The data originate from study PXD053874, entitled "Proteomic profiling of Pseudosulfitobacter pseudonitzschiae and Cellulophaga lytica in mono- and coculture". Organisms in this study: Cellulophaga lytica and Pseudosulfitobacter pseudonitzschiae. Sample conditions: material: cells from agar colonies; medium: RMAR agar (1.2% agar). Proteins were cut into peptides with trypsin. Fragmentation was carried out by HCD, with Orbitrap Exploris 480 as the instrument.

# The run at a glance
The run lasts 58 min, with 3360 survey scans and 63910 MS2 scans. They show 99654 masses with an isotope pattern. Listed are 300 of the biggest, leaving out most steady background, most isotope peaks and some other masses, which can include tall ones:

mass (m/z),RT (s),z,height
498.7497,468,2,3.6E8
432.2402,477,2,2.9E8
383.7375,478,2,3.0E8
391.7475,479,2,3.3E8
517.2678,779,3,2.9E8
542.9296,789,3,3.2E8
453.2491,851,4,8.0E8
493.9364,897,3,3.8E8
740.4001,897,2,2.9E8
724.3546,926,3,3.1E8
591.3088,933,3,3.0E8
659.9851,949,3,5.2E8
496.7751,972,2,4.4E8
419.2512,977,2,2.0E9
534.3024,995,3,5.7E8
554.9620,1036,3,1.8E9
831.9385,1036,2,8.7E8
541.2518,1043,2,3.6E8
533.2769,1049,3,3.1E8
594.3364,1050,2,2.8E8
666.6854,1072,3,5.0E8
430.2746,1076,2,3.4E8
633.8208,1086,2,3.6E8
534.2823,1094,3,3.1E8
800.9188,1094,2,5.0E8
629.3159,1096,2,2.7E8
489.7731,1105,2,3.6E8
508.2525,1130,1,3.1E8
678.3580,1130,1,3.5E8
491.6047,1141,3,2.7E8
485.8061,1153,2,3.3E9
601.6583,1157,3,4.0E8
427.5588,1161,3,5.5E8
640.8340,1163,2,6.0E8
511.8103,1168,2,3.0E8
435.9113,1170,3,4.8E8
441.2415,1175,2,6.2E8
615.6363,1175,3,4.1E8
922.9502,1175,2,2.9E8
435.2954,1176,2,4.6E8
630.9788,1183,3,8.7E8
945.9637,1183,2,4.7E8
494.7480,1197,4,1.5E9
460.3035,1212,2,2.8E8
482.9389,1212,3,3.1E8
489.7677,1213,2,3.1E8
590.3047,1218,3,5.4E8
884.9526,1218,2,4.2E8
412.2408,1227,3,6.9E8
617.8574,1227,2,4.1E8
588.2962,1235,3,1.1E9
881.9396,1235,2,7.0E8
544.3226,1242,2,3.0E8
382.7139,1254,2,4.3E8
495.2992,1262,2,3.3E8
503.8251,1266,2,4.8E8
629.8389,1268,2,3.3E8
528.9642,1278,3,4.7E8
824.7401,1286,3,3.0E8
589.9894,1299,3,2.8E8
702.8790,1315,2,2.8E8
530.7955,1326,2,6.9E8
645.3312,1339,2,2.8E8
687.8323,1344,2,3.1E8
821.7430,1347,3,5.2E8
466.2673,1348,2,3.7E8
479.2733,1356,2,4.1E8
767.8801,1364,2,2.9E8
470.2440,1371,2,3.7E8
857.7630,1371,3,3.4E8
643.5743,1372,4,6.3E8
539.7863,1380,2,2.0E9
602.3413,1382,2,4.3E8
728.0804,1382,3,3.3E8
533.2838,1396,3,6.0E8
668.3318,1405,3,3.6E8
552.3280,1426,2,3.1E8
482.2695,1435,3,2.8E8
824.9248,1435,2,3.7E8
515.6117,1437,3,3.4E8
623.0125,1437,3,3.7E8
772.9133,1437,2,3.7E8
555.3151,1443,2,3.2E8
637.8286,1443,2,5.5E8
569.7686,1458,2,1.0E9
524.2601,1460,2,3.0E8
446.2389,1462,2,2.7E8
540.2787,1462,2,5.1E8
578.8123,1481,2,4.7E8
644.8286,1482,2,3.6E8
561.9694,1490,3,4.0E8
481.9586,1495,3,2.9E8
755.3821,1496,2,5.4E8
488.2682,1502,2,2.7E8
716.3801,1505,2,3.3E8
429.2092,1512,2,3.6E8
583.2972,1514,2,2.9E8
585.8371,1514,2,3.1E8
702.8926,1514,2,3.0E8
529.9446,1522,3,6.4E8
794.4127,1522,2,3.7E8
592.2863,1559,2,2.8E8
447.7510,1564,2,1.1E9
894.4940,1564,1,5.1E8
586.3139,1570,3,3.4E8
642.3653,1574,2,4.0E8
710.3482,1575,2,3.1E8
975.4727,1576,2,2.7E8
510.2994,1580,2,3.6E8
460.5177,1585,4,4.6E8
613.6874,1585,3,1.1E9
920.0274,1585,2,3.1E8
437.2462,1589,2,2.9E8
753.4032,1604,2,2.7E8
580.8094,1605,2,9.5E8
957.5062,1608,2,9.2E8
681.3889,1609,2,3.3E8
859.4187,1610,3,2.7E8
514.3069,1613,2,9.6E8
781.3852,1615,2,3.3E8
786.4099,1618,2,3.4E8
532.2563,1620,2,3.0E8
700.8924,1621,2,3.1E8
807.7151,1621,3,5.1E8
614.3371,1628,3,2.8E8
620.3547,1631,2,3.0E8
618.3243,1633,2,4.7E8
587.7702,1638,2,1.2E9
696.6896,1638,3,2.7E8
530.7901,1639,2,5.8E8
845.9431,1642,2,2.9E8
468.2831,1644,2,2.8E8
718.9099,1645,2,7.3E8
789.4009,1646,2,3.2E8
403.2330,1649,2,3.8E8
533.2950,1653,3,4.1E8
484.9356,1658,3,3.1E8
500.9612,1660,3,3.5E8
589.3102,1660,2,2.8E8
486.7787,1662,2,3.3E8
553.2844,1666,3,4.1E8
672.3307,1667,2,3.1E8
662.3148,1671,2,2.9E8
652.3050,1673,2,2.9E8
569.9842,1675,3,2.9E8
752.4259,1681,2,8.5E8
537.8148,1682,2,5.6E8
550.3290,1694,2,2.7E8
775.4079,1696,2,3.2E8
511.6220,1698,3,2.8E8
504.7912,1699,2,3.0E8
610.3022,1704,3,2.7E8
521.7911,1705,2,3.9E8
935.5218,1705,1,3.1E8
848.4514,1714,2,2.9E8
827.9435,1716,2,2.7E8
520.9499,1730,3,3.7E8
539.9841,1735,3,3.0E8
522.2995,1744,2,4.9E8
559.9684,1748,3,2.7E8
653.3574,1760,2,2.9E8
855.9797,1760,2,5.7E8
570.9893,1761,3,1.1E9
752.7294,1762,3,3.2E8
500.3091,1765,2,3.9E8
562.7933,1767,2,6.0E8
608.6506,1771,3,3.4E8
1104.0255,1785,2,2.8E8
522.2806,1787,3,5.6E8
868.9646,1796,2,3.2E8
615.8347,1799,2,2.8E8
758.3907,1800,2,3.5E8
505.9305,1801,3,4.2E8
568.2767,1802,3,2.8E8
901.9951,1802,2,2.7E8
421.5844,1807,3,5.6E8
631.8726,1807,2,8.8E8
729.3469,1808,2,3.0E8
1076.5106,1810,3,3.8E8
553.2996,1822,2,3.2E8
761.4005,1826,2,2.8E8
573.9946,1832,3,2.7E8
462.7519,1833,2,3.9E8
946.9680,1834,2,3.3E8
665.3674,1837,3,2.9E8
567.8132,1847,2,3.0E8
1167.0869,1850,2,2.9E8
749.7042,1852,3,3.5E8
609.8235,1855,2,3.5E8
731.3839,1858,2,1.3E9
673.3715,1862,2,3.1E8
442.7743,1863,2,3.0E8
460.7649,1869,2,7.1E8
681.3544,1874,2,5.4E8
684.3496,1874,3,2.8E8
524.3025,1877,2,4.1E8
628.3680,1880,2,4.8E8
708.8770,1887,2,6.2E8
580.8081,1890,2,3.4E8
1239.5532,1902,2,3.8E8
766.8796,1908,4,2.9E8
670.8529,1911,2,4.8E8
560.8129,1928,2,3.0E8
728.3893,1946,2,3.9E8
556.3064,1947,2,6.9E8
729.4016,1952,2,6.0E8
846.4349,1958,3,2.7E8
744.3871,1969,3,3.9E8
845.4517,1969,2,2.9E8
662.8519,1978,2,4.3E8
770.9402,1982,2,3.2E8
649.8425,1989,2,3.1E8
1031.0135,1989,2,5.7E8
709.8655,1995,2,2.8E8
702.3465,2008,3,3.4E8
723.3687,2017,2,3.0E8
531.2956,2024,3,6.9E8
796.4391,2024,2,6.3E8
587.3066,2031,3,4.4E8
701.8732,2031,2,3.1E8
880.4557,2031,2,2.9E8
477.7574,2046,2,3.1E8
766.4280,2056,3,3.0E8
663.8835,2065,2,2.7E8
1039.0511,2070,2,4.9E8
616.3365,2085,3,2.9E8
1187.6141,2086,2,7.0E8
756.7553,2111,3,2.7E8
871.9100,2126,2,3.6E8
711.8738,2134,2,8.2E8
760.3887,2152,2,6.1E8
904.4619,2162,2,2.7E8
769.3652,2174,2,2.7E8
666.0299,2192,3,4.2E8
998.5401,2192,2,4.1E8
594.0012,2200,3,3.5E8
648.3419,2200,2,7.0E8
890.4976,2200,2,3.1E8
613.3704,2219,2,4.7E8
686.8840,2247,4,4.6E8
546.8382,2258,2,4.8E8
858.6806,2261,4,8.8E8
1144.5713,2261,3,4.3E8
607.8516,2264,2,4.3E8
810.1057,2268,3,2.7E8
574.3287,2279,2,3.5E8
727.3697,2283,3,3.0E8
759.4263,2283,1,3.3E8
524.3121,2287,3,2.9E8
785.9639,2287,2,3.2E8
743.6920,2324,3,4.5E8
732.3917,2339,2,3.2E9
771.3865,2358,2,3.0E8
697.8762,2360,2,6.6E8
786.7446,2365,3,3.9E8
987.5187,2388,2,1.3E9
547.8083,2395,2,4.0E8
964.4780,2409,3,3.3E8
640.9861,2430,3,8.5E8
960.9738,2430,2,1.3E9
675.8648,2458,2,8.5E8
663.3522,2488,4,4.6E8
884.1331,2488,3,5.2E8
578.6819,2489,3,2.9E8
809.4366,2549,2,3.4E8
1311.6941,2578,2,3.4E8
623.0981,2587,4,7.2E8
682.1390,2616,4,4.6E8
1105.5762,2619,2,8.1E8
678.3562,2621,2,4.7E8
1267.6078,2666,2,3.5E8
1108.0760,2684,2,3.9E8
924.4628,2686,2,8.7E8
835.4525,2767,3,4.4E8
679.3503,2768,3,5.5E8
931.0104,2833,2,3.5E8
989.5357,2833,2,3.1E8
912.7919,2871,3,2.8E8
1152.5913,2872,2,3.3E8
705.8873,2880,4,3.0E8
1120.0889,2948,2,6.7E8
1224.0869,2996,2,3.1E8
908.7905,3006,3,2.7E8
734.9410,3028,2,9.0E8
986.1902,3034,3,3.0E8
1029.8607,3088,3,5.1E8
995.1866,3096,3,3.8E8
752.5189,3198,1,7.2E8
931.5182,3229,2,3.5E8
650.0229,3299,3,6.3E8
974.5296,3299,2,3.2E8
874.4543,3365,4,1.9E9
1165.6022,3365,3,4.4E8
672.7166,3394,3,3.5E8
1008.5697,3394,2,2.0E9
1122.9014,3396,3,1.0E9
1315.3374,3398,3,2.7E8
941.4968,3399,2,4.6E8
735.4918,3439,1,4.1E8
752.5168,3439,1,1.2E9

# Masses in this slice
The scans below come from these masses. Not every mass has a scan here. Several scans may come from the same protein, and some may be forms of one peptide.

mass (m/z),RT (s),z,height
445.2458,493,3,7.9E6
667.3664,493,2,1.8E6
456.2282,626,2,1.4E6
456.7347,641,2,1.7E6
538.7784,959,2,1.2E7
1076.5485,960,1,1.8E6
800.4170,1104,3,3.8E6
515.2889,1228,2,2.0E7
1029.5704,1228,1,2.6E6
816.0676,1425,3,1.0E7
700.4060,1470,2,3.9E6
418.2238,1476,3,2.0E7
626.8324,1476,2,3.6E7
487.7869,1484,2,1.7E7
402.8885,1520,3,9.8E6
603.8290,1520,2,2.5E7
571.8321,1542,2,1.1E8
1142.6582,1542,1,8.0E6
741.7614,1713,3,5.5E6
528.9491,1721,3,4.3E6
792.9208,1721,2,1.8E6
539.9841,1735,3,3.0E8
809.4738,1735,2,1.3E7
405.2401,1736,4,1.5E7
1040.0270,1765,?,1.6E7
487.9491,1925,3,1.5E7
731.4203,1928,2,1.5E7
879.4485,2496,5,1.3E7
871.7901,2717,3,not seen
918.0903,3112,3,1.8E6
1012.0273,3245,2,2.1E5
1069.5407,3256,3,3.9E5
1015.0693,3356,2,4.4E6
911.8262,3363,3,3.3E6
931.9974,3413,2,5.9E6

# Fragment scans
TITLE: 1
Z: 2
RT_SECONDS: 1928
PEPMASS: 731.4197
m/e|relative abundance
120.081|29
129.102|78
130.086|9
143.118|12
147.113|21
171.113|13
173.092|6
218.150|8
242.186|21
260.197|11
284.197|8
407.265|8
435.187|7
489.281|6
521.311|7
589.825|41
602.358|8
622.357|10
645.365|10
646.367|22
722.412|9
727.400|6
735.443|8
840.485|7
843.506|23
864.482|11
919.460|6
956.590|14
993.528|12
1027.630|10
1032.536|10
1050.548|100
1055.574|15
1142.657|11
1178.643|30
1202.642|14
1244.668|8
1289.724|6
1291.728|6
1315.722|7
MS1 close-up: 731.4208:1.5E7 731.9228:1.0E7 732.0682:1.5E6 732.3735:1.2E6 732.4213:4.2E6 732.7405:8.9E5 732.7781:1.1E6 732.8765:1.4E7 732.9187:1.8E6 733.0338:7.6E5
Peak labels:
y1 +K 147.11
y2 +I 260.20
y3 +F 407.27
y4 +N 521.31
y5 +T 622.36
y6 +L 735.44
y7 +E 864.48
y8 +E 993.53
y9 +G 1050.55
y10 +K 1178.64
y10^2+ 589.83
y11 +L 1291.73
y11^2+ 646.37
b2 +GL 171.11
b3 +L 284.20
b7 727.40
b8 +L 840.49
b10 +TN 1055.57
b11 +F 1202.64
b12 +I 1315.72
y1-H2O 129.10
y1-NH3 130.09
y2-H2O 242.19
y9-H2O 1032.54
a2 143.12
precursor-H2O^2+ 722.41
Imm-F 120.08
Possible identities:
  GLLKGEELTNFIK, probability 0.99
Likely co-fragmented peptide: ATFDALLQIRDAK (2+, m/z 731.41): b2 173.09, y2 218.15, b4 435.19, y4 489.28, y5 602.36, y7 843.51, y8 956.59, y9 1027.63, y10 1142.66, b11 1244.67, y11 1289.72

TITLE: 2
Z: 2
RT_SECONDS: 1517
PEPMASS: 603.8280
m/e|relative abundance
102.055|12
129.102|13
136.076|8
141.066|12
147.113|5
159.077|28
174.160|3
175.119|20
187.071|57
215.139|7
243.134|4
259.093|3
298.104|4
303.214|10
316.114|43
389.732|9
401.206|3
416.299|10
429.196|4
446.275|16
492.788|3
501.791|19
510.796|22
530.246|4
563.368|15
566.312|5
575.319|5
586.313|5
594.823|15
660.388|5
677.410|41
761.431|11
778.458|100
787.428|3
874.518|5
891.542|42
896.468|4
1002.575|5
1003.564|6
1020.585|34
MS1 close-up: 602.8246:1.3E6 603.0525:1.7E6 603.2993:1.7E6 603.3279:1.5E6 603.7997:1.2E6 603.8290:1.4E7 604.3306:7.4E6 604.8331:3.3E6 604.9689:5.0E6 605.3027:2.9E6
Peak labels:
y1 +R 175.12
y2 +K 303.21
y3 +I 416.30
y4 +F 563.37
y5 +N 677.41
y6 +T 778.46
y6^2+ 389.73
y7 +L 891.54
y7^2+ 446.28
y8 +E 1020.59
y8^2+ 510.80
y9^2+ +E 575.32
b2 +GE 187.07
b3 +E 316.11
b4 +L 429.20
b5 +T 530.25
y5-NH3 660.39
y6-NH3 761.43
y7-NH3 874.52
y8-H2O 1002.58
y8-NH3 1003.56
y8-H2O^2+ 501.79
y9-H2O^2+ 566.31
b3-H2O 298.10
a2 159.08
a4 401.21
precursor-H2O^2+ 594.82
int. LT 215.14
int. EL 243.13
int. EE 259.09
Imm-E 102.06
Possible identities:
  GEELTNFIKR, probability 0.99

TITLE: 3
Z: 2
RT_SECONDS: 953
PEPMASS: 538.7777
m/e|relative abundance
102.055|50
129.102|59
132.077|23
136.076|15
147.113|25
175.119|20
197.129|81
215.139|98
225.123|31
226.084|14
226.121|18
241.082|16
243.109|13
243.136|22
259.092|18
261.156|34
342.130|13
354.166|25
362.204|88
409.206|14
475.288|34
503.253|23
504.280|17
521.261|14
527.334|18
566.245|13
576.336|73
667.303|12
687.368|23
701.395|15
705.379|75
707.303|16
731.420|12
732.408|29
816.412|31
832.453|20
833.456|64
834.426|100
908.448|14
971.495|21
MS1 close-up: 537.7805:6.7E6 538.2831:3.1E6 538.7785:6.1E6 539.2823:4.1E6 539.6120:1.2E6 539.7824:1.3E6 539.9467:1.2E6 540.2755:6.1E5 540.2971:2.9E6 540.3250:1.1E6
Peak labels:
y1 +K 147.11
y2 +N 261.16
y3 +T 362.20
y4 +I 475.29
y5 +T 576.34
y6 +E 705.38
y7 +E 834.43
b2 +EL 243.14
y1-H2O 129.10
y6-H2O 687.37
b2-H2O 225.12
b3-H2O 354.17
a1 102.06
a2 215.14
int. EE-H2O 241.08
int. EE 259.09
Possible identities:
  ELEETITNK, probability 0.99

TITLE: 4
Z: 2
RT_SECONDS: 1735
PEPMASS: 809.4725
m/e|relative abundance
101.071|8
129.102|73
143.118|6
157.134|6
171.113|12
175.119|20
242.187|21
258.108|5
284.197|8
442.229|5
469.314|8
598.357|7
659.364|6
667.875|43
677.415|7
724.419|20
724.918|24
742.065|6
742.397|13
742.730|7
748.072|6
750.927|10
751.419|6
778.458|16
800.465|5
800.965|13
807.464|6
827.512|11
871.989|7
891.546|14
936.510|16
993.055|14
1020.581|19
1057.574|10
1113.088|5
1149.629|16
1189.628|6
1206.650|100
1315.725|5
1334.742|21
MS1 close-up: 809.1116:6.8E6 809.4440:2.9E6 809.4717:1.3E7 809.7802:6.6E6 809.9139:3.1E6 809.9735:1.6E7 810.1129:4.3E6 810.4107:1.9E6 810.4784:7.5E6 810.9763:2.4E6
Compared with scan 1, this peptide measures about 156.11 Da heavier. Shared peaks include that scan's b2, b3 and b12. Shifted by that mass: that scan's y4 to 677.42 (y5 here), y5 to 778.46 (y6 here), y6 to 891.55 (y7 here), y7 to 1020.58 (y8 here), y8 to 1149.63 (y9 here).
Peak labels:
y1 +R 175.12
y5 677.42
y6 +T 778.46
y7 +L 891.55
y8 +E 1020.58
y9 +E 1149.63
y10 +G 1206.65
y11 +K 1334.74
y11^2+ 667.88
y12^2+ +L 724.42
b2 +GL 171.11
b3 +L 284.20
b5 +KG 469.31
b6 +E 598.36
b12 1315.73
y10-NH3 1189.63
y11-NH3^2+ 659.36
a2 143.12
precursor-H2O^2+ 800.47
precursor-NH3^2+ 800.97
int. LK 242.19
y12^2+ M+1 724.92
Possible identities:
  GLLKGEELTNFIKR, probability 0.99

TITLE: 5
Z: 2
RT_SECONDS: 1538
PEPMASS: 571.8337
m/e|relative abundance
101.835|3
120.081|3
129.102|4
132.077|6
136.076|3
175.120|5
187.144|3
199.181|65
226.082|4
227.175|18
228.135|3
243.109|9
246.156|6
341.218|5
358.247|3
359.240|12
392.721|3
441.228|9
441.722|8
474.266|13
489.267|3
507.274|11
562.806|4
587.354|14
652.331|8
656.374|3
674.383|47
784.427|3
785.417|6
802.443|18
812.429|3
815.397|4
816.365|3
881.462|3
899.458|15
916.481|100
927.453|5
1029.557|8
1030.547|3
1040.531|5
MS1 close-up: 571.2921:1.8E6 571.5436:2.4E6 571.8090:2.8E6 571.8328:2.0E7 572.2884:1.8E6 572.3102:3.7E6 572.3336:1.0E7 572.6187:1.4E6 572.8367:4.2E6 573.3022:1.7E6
Peak labels:
y1 +R 175.12
y2 +A 246.16
y3 +L 359.24
y4 +D 474.27
y5 +L 587.35
y6 +S 674.38
y7 +Q 802.44
y8 +N 916.48
y9 +I 1029.56
b2 +LI 227.18
b3 +N 341.22
b7 784.43
y6-H2O 656.37
y7-NH3 785.42
y7-H2O^2+ 392.72
y8-NH3 899.46
a2 199.18
int. IN 228.14
int. NQ 243.11
Possible identities:
  LINQSLDLAR, probability 0.99

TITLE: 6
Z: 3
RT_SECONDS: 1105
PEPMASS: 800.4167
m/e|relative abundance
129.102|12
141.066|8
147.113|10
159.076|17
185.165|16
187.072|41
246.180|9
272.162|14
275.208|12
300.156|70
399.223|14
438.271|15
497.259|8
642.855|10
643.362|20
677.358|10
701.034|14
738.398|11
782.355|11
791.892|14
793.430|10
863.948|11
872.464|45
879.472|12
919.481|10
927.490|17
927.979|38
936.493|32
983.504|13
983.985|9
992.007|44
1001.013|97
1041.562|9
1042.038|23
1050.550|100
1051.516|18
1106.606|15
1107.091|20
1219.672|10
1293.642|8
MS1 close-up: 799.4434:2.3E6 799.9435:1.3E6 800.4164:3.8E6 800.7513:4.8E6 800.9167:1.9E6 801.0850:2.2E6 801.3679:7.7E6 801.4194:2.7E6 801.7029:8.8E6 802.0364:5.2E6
Peak labels:
y1 +K 147.11
y2 +K 275.21
y3 +Y 438.27
y7 879.47
y8^2+ +N 497.26
y9 +I 1106.61
y10 +L 1219.67
y13^2+ +HTQ 793.43
y15^2+ +GT 872.46
y16^2+ +Q 936.49
y17^2+ +E 1001.01
y18^2+ +V 1050.55
y19^2+ +I 1107.09
y19^3+ 738.40
b2 +GE 187.07
b3 +I 300.16
b4 +V 399.22
b12 1293.64
y1-H2O 129.10
y15-NH3^2+ 863.95
y16-H2O^2+ 927.49
y16-NH3^2+ 927.98
y17-H2O^2+ 992.01
y18-NH3^2+ 1042.04
a2 159.08
a3 272.16
Possible identities:
  GEIVEQGTHTQLINNNNVYKK, probability 0.99

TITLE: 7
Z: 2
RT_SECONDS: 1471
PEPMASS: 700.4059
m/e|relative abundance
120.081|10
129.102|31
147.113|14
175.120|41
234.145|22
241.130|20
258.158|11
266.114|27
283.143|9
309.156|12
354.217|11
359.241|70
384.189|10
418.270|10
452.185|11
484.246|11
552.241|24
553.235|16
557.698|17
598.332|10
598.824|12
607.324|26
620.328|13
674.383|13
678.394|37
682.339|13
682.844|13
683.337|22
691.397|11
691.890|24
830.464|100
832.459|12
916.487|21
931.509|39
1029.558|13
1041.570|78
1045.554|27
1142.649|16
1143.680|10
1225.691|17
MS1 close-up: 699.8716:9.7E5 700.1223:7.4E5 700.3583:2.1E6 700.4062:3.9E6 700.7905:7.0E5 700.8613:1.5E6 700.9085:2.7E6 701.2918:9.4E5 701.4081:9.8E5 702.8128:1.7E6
Compared with scan 5, this peptide measures about 257.14 Da heavier. Shared peaks include that scan's y1, y3, y6, y8 and y9. Shifted by that mass: that scan's b7 to 1041.57 (b9 here).
Peak labels:
y1 +R 175.12
y3 +LA 359.24
y6 +SLD 674.38
y8 +NQ 916.49
y9 +I 1029.56
y10 +L 1142.65
b2 +TR 258.16
b9 1041.57
b11 +LA 1225.69
b2-NH3 241.13
b3-NH3 354.22
precursor-H2O^2+ 691.40
precursor-NH3^2+ 691.89
Possible identities:
  TRLINQSLDLAR, probability 0.99

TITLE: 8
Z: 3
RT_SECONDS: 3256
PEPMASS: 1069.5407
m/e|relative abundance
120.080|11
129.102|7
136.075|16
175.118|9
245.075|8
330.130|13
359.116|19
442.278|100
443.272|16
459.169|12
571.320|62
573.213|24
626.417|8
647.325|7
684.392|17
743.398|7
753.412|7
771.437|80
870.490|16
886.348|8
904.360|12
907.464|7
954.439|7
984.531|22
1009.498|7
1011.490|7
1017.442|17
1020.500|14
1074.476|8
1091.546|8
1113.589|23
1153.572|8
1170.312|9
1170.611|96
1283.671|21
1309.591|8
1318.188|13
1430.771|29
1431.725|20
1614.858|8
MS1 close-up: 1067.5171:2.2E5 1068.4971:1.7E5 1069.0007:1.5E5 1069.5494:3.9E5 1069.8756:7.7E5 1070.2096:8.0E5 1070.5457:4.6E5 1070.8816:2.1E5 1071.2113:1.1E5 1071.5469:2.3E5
Peak labels: -
Possible identities: unassigned

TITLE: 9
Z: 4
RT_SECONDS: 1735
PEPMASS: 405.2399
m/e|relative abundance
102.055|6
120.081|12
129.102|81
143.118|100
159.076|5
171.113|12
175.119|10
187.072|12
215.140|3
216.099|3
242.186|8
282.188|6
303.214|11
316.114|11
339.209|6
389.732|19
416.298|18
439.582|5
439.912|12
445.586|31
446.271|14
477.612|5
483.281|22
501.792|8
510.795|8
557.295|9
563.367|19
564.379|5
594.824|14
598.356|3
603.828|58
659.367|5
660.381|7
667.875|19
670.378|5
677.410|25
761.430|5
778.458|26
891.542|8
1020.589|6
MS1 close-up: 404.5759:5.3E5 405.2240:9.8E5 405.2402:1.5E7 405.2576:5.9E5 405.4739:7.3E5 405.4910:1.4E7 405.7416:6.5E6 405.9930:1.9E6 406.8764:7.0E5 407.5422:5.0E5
Same neutral mass as scan 4, in a different charge state and at about the same time. Shared peaks include that scan's b2, b6, y1, y5, y6, y7, y8 and y11^2+.
Peak labels:
y1 +R 175.12
y2 +K 303.21
y3 +I 416.30
y4 +F 563.37
y4^2+ 282.19
y5 +N 677.41
y5^2+ 339.21
y6 +T 778.46
y6^2+ 389.73
y7 +L 891.54
y7^2+ 446.27
y8 +E 1020.59
y8^2+ 510.80
y10^2+ +GE 603.83
y11^2+ +K 667.88
y11^3+ 445.59
y12^3+ +L 483.28
b2 +GL 171.11
b6 598.36
y5-NH3 660.38
y6-NH3 761.43
y8-H2O^2+ 501.79
y10-H2O^2+ 594.82
y11-NH3^2+ 659.37
a2 143.12
int. GE-CO 159.08
int. GE 187.07
int. LT 215.14
int. TN 216.10
int. LK 242.19
int. GEE 316.11
Imm-E 102.06
Imm-F 120.08
Possible identities:
  GLLKGEELTNFIKR, probability 0.99

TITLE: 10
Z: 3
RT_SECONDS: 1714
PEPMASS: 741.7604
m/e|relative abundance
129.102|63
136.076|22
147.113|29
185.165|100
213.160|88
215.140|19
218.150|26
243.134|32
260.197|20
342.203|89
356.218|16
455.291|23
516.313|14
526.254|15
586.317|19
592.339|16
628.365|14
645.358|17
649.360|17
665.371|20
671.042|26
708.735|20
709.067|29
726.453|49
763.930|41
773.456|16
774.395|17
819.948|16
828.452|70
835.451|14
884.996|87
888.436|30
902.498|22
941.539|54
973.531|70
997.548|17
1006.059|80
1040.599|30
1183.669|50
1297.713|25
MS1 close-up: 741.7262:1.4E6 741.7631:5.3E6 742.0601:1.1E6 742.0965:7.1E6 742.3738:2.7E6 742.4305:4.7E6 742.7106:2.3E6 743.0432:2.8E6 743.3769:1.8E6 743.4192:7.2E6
Peak labels:
y1 +K 147.11
y2 +A 218.15
y5 +NAI 516.31
y6 +E 645.36
y7 +K 773.46
y8 +E 902.50
y9 +A 973.53
y11 +PI 1183.67
y11^2+ 592.34
y12 +N 1297.71
y12^2+ 649.36
y14^2+ +TK 763.93
y15^2+ +E 828.45
y16^2+ +L 885.00
y17^2+ +I 941.54
y18^2+ +E 1006.06
y18^3+ 671.04
y19^3+ +L 708.74
b2 +VL 213.16
b3 +E 342.20
b4 +I 455.29
b9 1040.60
y1-H2O 129.10
y18-NH3^2+ 997.55
a2 185.17
int. LE-CO 215.14
int. LE 243.13
int. LEI 356.22
y19^3+ M+1 709.07
Possible identities:
  VLEILETKNPIAEKENAIAK, probability 0.99

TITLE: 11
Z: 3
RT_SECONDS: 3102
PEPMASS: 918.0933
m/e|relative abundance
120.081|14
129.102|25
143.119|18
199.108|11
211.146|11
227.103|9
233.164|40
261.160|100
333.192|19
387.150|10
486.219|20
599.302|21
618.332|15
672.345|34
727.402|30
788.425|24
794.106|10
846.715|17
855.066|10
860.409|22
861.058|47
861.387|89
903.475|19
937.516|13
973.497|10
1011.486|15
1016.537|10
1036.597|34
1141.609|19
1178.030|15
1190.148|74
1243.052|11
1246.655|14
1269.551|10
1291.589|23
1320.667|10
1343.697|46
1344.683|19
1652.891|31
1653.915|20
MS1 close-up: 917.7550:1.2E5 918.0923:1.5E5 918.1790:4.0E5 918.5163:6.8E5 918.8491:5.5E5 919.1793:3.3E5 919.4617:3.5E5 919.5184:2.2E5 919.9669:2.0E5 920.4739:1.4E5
Peak labels: -
Possible identities: none found

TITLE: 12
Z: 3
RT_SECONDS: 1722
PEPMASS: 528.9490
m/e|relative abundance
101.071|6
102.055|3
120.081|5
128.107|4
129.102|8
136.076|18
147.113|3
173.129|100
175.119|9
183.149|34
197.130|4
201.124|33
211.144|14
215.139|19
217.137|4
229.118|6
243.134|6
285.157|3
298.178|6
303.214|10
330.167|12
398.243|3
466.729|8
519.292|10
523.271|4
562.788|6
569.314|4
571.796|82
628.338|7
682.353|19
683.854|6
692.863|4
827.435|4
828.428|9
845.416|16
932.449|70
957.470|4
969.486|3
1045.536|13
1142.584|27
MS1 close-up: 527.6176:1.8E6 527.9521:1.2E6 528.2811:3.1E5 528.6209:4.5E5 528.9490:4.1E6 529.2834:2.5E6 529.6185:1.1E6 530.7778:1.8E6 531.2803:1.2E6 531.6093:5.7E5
Peak labels:
y1 +R 175.12
y2 +K 303.21
y4 +SE 519.29
y5 +Y 682.35
y6 +Y 845.42
y7 +S 932.45
y7^2+ 466.73
y8 +I 1045.54
y8^2+ 523.27
y9 +P 1142.58
y9^2+ 571.80
y10^2+ +L 628.34
y11^2+ +E 692.86
b2 +TV 201.12
b3 +E 330.17
y9-H2O^2+ 562.79
y11-H2O^2+ 683.85
a2 173.13
int. LP-CO 183.15
int. LP 211.14
int. EL-CO 215.14
int. VE 229.12
int. EL 243.13
int. PIS 298.18
Imm-E 102.06
Imm-Y 136.08
Possible identities:
  TVELPISYYSEKR, probability 0.99

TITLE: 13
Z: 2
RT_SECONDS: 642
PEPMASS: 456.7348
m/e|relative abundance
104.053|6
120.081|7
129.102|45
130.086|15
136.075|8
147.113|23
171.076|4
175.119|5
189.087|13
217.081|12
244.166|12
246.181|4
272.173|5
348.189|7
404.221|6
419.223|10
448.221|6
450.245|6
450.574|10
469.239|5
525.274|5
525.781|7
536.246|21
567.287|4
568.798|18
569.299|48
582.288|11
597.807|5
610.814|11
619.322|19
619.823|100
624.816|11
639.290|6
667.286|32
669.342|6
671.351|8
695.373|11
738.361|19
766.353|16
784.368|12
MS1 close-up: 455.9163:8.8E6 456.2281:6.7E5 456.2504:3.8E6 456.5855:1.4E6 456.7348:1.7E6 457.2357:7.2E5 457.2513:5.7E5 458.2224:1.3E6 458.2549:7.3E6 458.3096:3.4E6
Peak labels:
y1 +K 147.11
y2 +V 246.18
b4 536.25
b5 +M 667.29
b6 +V 766.35
y1-H2O 129.10
y1-NH3 130.09
a5 639.29
a6 738.36
precursor-NH3^2+ 448.22
Imm-M 104.05
Imm-Y 136.08
Possible identities:
  RSYEMVK, probability 0.95

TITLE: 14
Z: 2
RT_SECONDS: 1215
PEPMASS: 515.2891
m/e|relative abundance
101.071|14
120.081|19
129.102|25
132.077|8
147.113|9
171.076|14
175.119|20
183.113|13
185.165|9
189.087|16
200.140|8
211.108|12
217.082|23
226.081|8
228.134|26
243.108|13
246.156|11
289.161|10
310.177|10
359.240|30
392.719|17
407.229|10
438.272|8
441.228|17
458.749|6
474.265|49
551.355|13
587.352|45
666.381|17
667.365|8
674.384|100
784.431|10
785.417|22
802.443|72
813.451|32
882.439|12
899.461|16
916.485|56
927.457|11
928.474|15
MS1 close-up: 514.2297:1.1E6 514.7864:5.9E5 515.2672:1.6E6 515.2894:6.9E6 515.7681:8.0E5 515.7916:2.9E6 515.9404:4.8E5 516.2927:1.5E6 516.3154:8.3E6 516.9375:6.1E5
Compared with scan 5, this peptide measures about 113.09 Da lighter. Recurring here: that scan's y1, y2, y3, y4, y5, y6, y7 and y8. Moved by the same mass: scan 5's b3 to 228.13 (b2 here).
Peak labels:
y1 +R 175.12
y2 +A 246.16
y3 +L 359.24
y4 +D 474.27
y5 +L 587.35
y6 +S 674.38
y7 +Q 802.44
y8 +N 916.49
y8^2+ 458.75
b2 +IN 228.13
y7-NH3 785.42
y7-H2O^2+ 392.72
y8-NH3 899.46
b2-NH3 211.11
a2 200.14
int. NQ 243.11
Imm-Q 101.07
Possible identities:
  INQSLDLAR, probability 0.99

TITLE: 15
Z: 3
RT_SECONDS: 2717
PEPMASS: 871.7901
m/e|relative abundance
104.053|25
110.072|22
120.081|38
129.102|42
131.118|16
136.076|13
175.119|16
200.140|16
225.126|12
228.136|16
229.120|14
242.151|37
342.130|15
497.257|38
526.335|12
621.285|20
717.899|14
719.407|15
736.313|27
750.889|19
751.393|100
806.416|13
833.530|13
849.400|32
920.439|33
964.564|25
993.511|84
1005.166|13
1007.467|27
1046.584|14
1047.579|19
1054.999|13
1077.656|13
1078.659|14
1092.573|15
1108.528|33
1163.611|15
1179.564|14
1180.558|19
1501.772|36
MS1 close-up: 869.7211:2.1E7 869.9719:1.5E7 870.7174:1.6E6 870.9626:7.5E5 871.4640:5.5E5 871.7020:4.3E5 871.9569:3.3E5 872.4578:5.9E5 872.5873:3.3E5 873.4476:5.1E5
Peak labels:
y1 +R 175.12
y5 621.29
y6 +D 736.31
y7 +L 849.40
y8 +A 920.44
y9 +S 1007.47
y10 +T 1108.53
y11 +A 1179.56
b5 526.34
b8 +PPI 833.53
b9 +M 964.56
b10 +I 1077.66
b13^2+ +LDE 717.90
b20^2+ 1047.58
Imm-M 104.05
b10 M+1 1078.66
y11 M+1 1180.56
Possible identities:
  AVLKNPPIMILDEATSALDTESER, probability 0.99

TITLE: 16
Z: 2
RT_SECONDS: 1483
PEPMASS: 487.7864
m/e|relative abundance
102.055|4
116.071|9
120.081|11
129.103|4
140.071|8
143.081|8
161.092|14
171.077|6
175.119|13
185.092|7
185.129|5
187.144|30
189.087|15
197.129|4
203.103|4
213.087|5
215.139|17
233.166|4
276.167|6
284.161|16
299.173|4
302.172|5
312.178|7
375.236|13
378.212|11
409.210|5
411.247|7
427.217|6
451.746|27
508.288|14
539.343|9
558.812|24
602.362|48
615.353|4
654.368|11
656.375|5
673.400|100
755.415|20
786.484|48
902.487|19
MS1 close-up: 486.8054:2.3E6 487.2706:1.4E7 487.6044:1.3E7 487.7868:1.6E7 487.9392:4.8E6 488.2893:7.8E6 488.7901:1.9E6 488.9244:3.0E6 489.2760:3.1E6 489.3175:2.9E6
Peak labels:
y1 +R 175.12
y2 +T 276.17
y3 +V 375.24
y5 +NL 602.36
y6 +A 673.40
y7 +I 786.48
b2 +ST 189.09
b3 +I 302.17
y6-NH3 656.38
b2-H2O 171.08
b3-H2O 284.16
a2 161.09
int. IA 185.13
int. TI-CO 187.14
int. TI-H2O 197.13
int. TI 215.14
int. IAN 299.17
Possible identities:
  STIANLVTR, probability 0.99
Likely co-fragmented peptide: ETITLFTDKVHR (3+, m/z 487.27): y2 312.18, y3 411.25, y4 539.34, y5 654.37, y6 755.42, y7 902.49

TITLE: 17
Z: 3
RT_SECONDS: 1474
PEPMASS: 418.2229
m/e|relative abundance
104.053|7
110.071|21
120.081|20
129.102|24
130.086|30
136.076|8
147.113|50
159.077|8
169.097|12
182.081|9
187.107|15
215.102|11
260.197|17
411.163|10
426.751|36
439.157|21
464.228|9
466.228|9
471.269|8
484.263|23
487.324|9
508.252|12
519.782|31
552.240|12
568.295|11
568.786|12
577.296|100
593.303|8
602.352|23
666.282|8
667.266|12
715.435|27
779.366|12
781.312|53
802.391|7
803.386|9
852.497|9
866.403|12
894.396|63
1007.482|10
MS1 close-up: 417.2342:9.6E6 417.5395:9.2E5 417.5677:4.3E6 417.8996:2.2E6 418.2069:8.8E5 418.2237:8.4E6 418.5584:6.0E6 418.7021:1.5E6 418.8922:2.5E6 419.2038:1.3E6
Peak labels:
y1 +K 147.11
y2 +I 260.20
y4 +NL 487.32
y5 +D 602.35
y6 +I 715.44
y7 +H 852.50
y7^2+ 426.75
y8^2+ +D 484.26
y9^2+ +A 519.78
y10^2+ +D 577.30
b2 +VD 215.10
y1-H2O 129.10
y1-NH3 130.09
y10-H2O^2+ 568.30
y10-NH3^2+ 568.79
a2 187.11
int. DADH 439.16
Imm-H 110.07
Possible identities:
  VDADHIDNLIK, probability 0.99

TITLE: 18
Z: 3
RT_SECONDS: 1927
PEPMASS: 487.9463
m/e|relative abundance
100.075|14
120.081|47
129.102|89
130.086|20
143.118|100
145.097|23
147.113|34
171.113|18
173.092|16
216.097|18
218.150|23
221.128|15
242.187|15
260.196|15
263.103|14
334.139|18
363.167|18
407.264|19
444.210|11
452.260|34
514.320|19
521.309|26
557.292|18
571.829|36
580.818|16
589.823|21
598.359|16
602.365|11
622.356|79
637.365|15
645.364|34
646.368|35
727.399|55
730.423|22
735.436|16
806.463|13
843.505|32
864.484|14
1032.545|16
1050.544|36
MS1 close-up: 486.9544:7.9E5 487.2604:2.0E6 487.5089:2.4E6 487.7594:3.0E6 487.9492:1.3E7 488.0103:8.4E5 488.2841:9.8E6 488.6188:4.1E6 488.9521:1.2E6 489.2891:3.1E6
Same neutral mass as scan 1, in a different charge state and at about the same time. The peaks in common include scan 1's y3, y4, y5, y6, y7, y9, y10^2+ and y11^2+.
Peak labels:
y1 +K 147.11
y2 +I 260.20
y3 +F 407.26
y4 +N 521.31
y5 +T 622.36
y6 +L 735.44
y7 +E 864.48
y9 +GE 1050.54
y10^2+ +K 589.82
y11^2+ +L 646.37
b2 +GL 171.11
b6 598.36
b7 +E 727.40
y1-H2O 129.10
y1-NH3 130.09
y2-H2O 242.19
y9-H2O 1032.55
y10-H2O^2+ 580.82
y11-H2O^2+ 637.37
a2 143.12
int. TN 216.10
int. TNF 363.17
int. KGEE 444.21
Imm-F 120.08
Possible identities:
  GLLKGEELTNFIK, probability 0.90

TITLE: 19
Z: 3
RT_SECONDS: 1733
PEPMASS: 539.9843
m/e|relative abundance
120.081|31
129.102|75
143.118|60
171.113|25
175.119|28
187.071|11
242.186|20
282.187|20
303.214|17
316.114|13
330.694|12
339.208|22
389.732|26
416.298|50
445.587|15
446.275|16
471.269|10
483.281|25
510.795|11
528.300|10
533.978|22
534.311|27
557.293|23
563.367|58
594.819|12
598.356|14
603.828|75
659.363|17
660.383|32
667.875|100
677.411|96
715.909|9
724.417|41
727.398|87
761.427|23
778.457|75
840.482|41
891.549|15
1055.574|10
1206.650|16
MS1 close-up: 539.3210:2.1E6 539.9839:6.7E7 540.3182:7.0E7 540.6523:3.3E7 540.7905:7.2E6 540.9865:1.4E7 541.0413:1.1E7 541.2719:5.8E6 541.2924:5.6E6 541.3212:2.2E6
The same neutral mass as scan 9, at another charge and at about the same time. Recurring here: that scan's y6^2+, y7, y7^2+, y8^2+, y10^2+, y11^2+, y11^3+ and y12^3+.
Peak labels:
y1 +R 175.12
y2 +K 303.21
y3 +I 416.30
y4 +F 563.37
y4^2+ 282.19
y5 +N 677.41
y5^2+ 339.21
y6 +T 778.46
y6^2+ 389.73
y7 +L 891.55
y7^2+ 446.28
y8^2+ +E 510.80
y10 +GE 1206.65
y10^2+ 603.83
y11^2+ +K 667.88
y11^3+ 445.59
y12^2+ +L 724.42
y12^3+ 483.28
b2 +GL 171.11
b6 598.36
b7 +E 727.40
b8 +L 840.48
b9^2+ +T 471.27
b10 +N 1055.57
y5-NH3 660.38
y5-NH3^2+ 330.69
y6-NH3 761.43
y10-H2O^2+ 594.82
y11-NH3^2+ 659.36
y12-NH3^2+ 715.91
a2 143.12
precursor-H2O^3+ 533.98
precursor-NH3^3+ 534.31
int. GE 187.07
int. LK 242.19
int. GEE 316.11
Imm-F 120.08
Possible identities:
  GLLKGEELTNFIKR, probability 0.99

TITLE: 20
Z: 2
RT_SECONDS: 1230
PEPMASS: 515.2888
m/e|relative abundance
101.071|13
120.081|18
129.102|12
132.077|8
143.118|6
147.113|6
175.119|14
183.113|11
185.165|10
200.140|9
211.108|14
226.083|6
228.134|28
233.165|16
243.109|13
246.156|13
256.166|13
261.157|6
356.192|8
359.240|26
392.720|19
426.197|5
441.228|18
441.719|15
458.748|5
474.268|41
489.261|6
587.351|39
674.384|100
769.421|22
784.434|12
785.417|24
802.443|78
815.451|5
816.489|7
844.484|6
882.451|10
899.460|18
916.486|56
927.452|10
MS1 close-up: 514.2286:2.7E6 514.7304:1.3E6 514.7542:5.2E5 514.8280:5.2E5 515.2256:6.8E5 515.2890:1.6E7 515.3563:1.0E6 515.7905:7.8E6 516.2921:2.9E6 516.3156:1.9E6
Same precursor as scan 14 and at about the same time. Recurring here: scan 14's y2, y3, y4, y5, y6, y7, y8 and y8^2+.
Peak labels:
y1 +R 175.12
y2 +A 246.16
y3 +L 359.24
y4 +D 474.27
y5 +L 587.35
y6 +S 674.38
y7 +Q 802.44
y8 +N 916.49
y8^2+ 458.75
b2 +IN 228.13
b3 +Q 356.19
y7-NH3 785.42
y7-H2O^2+ 392.72
y8-NH3 899.46
b2-NH3 211.11
b4-NH3 426.20
a2 200.14
int. NQ 243.11
Imm-Q 101.07
Possible identities:
  INQSLDLAR, probability 0.99

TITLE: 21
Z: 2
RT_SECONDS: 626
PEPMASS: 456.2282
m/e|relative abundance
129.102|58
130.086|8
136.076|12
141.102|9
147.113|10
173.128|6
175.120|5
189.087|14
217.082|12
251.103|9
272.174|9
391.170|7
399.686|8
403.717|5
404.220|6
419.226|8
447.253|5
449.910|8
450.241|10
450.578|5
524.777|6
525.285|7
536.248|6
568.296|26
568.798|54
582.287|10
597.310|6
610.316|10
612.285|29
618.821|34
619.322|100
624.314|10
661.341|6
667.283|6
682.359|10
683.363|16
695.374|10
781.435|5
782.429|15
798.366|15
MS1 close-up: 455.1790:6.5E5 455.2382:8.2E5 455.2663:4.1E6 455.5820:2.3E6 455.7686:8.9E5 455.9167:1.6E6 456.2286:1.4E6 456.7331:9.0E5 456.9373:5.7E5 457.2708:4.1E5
Peak labels: -
Possible identities: no peptide assigned

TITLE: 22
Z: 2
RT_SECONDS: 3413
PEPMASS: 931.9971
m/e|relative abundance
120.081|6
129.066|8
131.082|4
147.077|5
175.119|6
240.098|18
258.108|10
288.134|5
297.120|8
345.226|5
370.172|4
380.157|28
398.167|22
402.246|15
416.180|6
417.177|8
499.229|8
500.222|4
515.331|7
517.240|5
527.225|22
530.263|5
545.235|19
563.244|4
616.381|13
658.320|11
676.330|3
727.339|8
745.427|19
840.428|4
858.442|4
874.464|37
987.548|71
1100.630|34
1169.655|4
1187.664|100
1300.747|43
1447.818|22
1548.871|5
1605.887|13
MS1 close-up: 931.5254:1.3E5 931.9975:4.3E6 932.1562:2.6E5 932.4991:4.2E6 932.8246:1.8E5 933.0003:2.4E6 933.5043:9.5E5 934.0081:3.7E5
Peak labels:
y1 +R 175.12
y3 +GL 345.23
y4 +G 402.25
y5 +L 515.33
y6 +T 616.38
y7 +E 745.43
y8 +E 874.46
y9 +L 987.55
y10 +I 1100.63
y11 +S 1187.66
y12 +L 1300.75
y13 +F 1447.82
y14 +T 1548.87
y15 +G 1605.89
b2 +EQ 258.11
b4 +GT 416.18
b5 +F 563.24
b6 +L 676.33
y11-H2O 1169.66
b2-H2O 240.10
b3-H2O 297.12
b4-H2O 398.17
b5-H2O 545.24
b6-H2O 658.32
b8-H2O 858.44
Imm-F 120.08
Possible identities:
  EQGTFLSILEETLGGLR, probability 0.99

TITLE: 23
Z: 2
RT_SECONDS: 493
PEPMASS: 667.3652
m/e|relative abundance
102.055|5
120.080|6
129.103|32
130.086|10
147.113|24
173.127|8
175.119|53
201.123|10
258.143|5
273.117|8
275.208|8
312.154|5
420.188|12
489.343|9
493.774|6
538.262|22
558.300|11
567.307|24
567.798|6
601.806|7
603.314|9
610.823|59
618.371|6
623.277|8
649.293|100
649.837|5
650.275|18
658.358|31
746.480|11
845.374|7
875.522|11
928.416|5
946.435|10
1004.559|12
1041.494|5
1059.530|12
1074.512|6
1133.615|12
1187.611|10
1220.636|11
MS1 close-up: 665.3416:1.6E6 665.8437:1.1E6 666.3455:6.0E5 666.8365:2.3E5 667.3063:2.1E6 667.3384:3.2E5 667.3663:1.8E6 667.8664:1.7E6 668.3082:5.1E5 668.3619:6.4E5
Peak labels:
y1 +K 147.11
y2 +K 275.21
y4 +TL 489.34
y5 +E 618.37
y6 +K 746.48
y7 +E 875.52
y8 +E 1004.56
y9 +E 1133.62
y9^2+ 567.31
y10 +S 1220.64
y10^2+ 610.82
b2 +LS 201.12
b7 845.37
b8 +T 946.44
b9 +L 1059.53
b10 +K 1187.61
y1-H2O 129.10
y1-NH3 130.09
y8-H2O^2+ 493.77
y9-H2O^2+ 558.30
y10-H2O^2+ 601.81
b3-H2O 312.15
b8-H2O 928.42
b9-H2O 1041.49
a2 173.13
precursor-H2O^2+ 658.36
int. EK 258.14
Imm-E 102.06
Possible identities:
  LSEEEKETLKK, probability 0.99

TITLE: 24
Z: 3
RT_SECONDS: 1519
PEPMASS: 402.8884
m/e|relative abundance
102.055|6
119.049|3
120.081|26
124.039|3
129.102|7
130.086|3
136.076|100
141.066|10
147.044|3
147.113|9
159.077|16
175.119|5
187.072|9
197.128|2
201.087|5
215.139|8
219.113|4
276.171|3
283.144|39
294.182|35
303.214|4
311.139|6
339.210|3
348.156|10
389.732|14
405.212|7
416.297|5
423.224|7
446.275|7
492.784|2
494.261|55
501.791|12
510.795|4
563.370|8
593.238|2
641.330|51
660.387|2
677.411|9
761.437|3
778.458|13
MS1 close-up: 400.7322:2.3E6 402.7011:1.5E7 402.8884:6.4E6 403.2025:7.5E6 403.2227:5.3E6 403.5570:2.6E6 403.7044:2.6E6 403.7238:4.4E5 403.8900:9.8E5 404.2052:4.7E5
Same neutral mass as scan 2, in a different charge state and at about the same time. Recurring here: that scan's y2, y3, y4, y5, y6, y6^2+, y7^2+ and y8^2+.
Peak labels:
y1 +R 175.12
y2 +K 303.21
y3 +I 416.30
y4 +F 563.37
y5 +N 677.41
y5^2+ 339.21
y6 +T 778.46
y6^2+ 389.73
y7^2+ +L 446.28
y8^2+ +E 510.80
b2 +GE 187.07
y5-NH3 660.39
y6-NH3 761.44
y8-H2O^2+ 501.79
a2 159.08
Imm-E 102.06
Imm-F 120.08
Possible identities:
  GEELTNFIKR, probability 0.99

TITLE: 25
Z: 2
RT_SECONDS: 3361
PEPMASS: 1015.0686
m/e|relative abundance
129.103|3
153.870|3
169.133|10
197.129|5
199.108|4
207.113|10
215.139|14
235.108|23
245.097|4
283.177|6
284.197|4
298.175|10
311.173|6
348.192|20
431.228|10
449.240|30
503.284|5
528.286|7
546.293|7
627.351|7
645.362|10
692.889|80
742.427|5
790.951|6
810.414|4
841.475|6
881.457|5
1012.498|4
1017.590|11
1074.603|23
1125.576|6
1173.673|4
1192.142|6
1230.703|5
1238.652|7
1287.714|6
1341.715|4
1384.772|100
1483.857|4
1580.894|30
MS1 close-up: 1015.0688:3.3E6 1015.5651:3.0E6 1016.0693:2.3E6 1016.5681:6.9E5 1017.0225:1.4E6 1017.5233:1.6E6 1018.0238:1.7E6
Peak labels:
y10 1173.67
y11 +N 1287.71
y12 +P 1384.77
y12^2+ 692.89
b4 503.28
b6 +AA 645.36
y1-H2O 129.10
b6-H2O 627.35
Possible identities:
  EFILAAPNLVWIPIGM[+15.9949]TK, probability 0.45

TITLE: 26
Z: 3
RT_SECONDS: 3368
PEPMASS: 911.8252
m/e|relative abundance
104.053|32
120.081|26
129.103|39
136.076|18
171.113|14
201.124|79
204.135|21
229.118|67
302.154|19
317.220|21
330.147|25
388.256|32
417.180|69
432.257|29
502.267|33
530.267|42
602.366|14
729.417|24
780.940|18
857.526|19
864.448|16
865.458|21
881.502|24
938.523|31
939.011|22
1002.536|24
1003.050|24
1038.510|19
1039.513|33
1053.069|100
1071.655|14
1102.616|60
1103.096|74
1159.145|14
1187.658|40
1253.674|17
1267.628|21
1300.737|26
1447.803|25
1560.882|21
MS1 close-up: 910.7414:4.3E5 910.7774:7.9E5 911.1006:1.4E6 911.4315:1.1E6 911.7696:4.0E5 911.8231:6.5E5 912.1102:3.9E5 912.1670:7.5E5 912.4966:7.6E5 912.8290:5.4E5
Peak labels:
y2 +GK 204.14
y3 +L 317.22
y4 +A 388.26
y7 +NNI 729.42
y8 +K 857.53
y10 +TI 1071.66
y12 +ND 1300.74
y13 +F 1447.80
y14 +L 1560.88
y14^2+ 780.94
y17^2+ +DSI 938.52
y18^2+ +Q 1002.54
y19^2+ +T 1053.07
y20^2+ +V 1102.62
y21^2+ +L 1159.15
y22^2+ +G 1187.66
b2 +DL 229.12
b4 +MG 417.18
b5 +L 530.27
y1-H2O 129.10
a2 201.12
int. GL 171.11
int. LMG 302.15
Imm-M 104.05
Imm-F 120.08
Possible identities:
  DLMGLVTQDSILFNDTIKNNIALGK, probability 0.99

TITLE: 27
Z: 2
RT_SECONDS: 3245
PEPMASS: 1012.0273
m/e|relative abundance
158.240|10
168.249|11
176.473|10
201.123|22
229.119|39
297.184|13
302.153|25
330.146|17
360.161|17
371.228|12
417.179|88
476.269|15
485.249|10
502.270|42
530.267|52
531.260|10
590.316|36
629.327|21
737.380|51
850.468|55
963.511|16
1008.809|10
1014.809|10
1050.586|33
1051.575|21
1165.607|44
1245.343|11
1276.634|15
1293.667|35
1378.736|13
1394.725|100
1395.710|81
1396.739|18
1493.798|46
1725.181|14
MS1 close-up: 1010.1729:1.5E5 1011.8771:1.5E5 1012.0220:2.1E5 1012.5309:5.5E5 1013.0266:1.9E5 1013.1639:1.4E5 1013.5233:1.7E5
Against scan 26, this peptide measures about 710.41 Da lighter. Shared peaks include scan 26's b2, b4 and b5. Shifted by that mass: that scan's y12 to 590.32 (y5 here), y13 to 737.38 (y6 here), y14 to 850.47 (y7 here).
Peak labels:
y4 476.27
y5 +N 590.32
y6 +F 737.38
y7 +L 850.47
y9 +SI 1050.59
y10 +D 1165.61
y11 +Q 1293.67
y12 +T 1394.73
y13 +V 1493.80
b2 +DL 229.12
b3 +M 360.16
b4 +G 417.18
b5 +L 530.27
b6 +V 629.33
y11-NH3 1276.63
a2 201.12
a5 502.27
int. LMG 302.15
int. GLVT 371.23
Possible identities:
  DLMGLVTQDSILFNDTIK, probability 0.99

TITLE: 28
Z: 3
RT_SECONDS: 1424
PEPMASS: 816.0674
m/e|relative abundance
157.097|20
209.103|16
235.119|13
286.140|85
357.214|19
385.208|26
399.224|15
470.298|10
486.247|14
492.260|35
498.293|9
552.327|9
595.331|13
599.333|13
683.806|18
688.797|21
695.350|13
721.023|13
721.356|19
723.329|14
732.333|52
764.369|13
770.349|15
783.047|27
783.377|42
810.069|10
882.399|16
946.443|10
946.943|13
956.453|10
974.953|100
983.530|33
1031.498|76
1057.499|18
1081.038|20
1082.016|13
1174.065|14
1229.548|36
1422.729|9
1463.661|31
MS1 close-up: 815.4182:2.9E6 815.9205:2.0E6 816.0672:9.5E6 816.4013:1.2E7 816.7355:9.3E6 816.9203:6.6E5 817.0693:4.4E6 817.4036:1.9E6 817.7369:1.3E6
Peak labels: -
Possible identities: unknown

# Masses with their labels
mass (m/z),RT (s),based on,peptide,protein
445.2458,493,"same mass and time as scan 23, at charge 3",LSEEEKETLKK,Chaperone protein HtpG (F0R9Z8)
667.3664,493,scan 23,LSEEEKETLKK,Chaperone protein HtpG (F0R9Z8)
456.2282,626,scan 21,not assigned,-
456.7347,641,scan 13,RSYEMVK,Chaperone protein HtpG (F0R9Z8)
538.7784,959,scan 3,ELEETITNK,Chaperone protein HtpG (F0R9Z8)
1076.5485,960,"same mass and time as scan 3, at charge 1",ELEETITNK,Chaperone protein HtpG (F0R9Z8)
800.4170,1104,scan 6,GEIVEQGTHTQLINNNNVYKK,Xenobiotic-transporting ATPase (F0RIN3)
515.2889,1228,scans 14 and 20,INQSLDLAR,Chaperone protein HtpG (F0R9Z8)
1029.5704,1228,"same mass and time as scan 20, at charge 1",INQSLDLAR,Chaperone protein HtpG (F0R9Z8)
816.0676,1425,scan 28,not assigned,-
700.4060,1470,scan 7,TRLINQSLDLAR,Chaperone protein HtpG (F0R9Z8)
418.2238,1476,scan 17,VDADHIDNLIK,Chaperone protein HtpG (F0R9Z8)
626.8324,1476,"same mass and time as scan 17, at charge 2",VDADHIDNLIK,Chaperone protein HtpG (F0R9Z8)
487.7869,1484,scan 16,STIANLVTR,Xenobiotic-transporting ATPase (F0RIN3)
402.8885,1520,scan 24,GEELTNFIKR,Chaperone protein HtpG (F0R9Z8)
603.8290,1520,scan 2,GEELTNFIKR,Chaperone protein HtpG (F0R9Z8)
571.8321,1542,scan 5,LINQSLDLAR,Chaperone protein HtpG (F0R9Z8)
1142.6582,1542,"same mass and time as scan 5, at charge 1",LINQSLDLAR,Chaperone protein HtpG (F0R9Z8)
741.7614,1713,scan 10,VLEILETKNPIAEKENAIAK,Xenobiotic-transporting ATPase (F0RIN3)
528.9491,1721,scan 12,TVELPISYYSEKR,Xenobiotic-transporting ATPase (F0RIN3)
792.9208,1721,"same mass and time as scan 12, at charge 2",TVELPISYYSEKR,Xenobiotic-transporting ATPase (F0RIN3)
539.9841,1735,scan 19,GLLKGEELTNFIKR,Chaperone protein HtpG (F0R9Z8)
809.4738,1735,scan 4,GLLKGEELTNFIKR,Chaperone protein HtpG (F0R9Z8)
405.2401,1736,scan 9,GLLKGEELTNFIKR,Chaperone protein HtpG (F0R9Z8)
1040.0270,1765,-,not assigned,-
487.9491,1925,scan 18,GLLKGEELTNFIK,Chaperone protein HtpG (F0R9Z8)
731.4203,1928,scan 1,GLLKGEELTNFIK,Chaperone protein HtpG (F0R9Z8)
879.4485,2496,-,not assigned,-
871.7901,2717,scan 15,AVLKNPPIMILDEATSALDTESER,Xenobiotic-transporting ATPase (F0RIN3)
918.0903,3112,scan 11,not assigned,-
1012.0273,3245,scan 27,DLMGLVTQDSILFNDTIK,Xenobiotic-transporting ATPase (F0RIN3)
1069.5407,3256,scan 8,not assigned,-
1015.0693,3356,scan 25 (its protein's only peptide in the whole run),EFILAAPNLVWIPIGM[+15.9949]TK (only a guess),"Leucine-rich repeat-containing protein (F0REE1), if the peptide is right (rests on one peptide)"
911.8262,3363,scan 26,DLMGLVTQDSILFNDTIKNNIALGK,Xenobiotic-transporting ATPase (F0RIN3)
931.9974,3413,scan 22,EQGTFLSILEETLGGLR,Xenobiotic-transporting ATPase (F0RIN3)

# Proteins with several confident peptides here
- Scans 1, 2, 3, 4, 5, 7, 9, 13, 14, 17, 18, 19, 20, 23 and 24: 10 peptides of Chaperone protein HtpG (Celly_0492, F0R9Z8). These scans cover residues 484-494, 503-522, 595-606 and 610-629 of its 629 residues.
- Scans 6, 10, 12, 15, 16, 22, 26 and 27: 8 peptides of Xenobiotic-transporting ATPase (Celly_2560, F0RIN3). These scans cover residues 134-146, 225-241, 345-364, 410-418, 444-468, 520-543 and 580-600 of its 609 residues.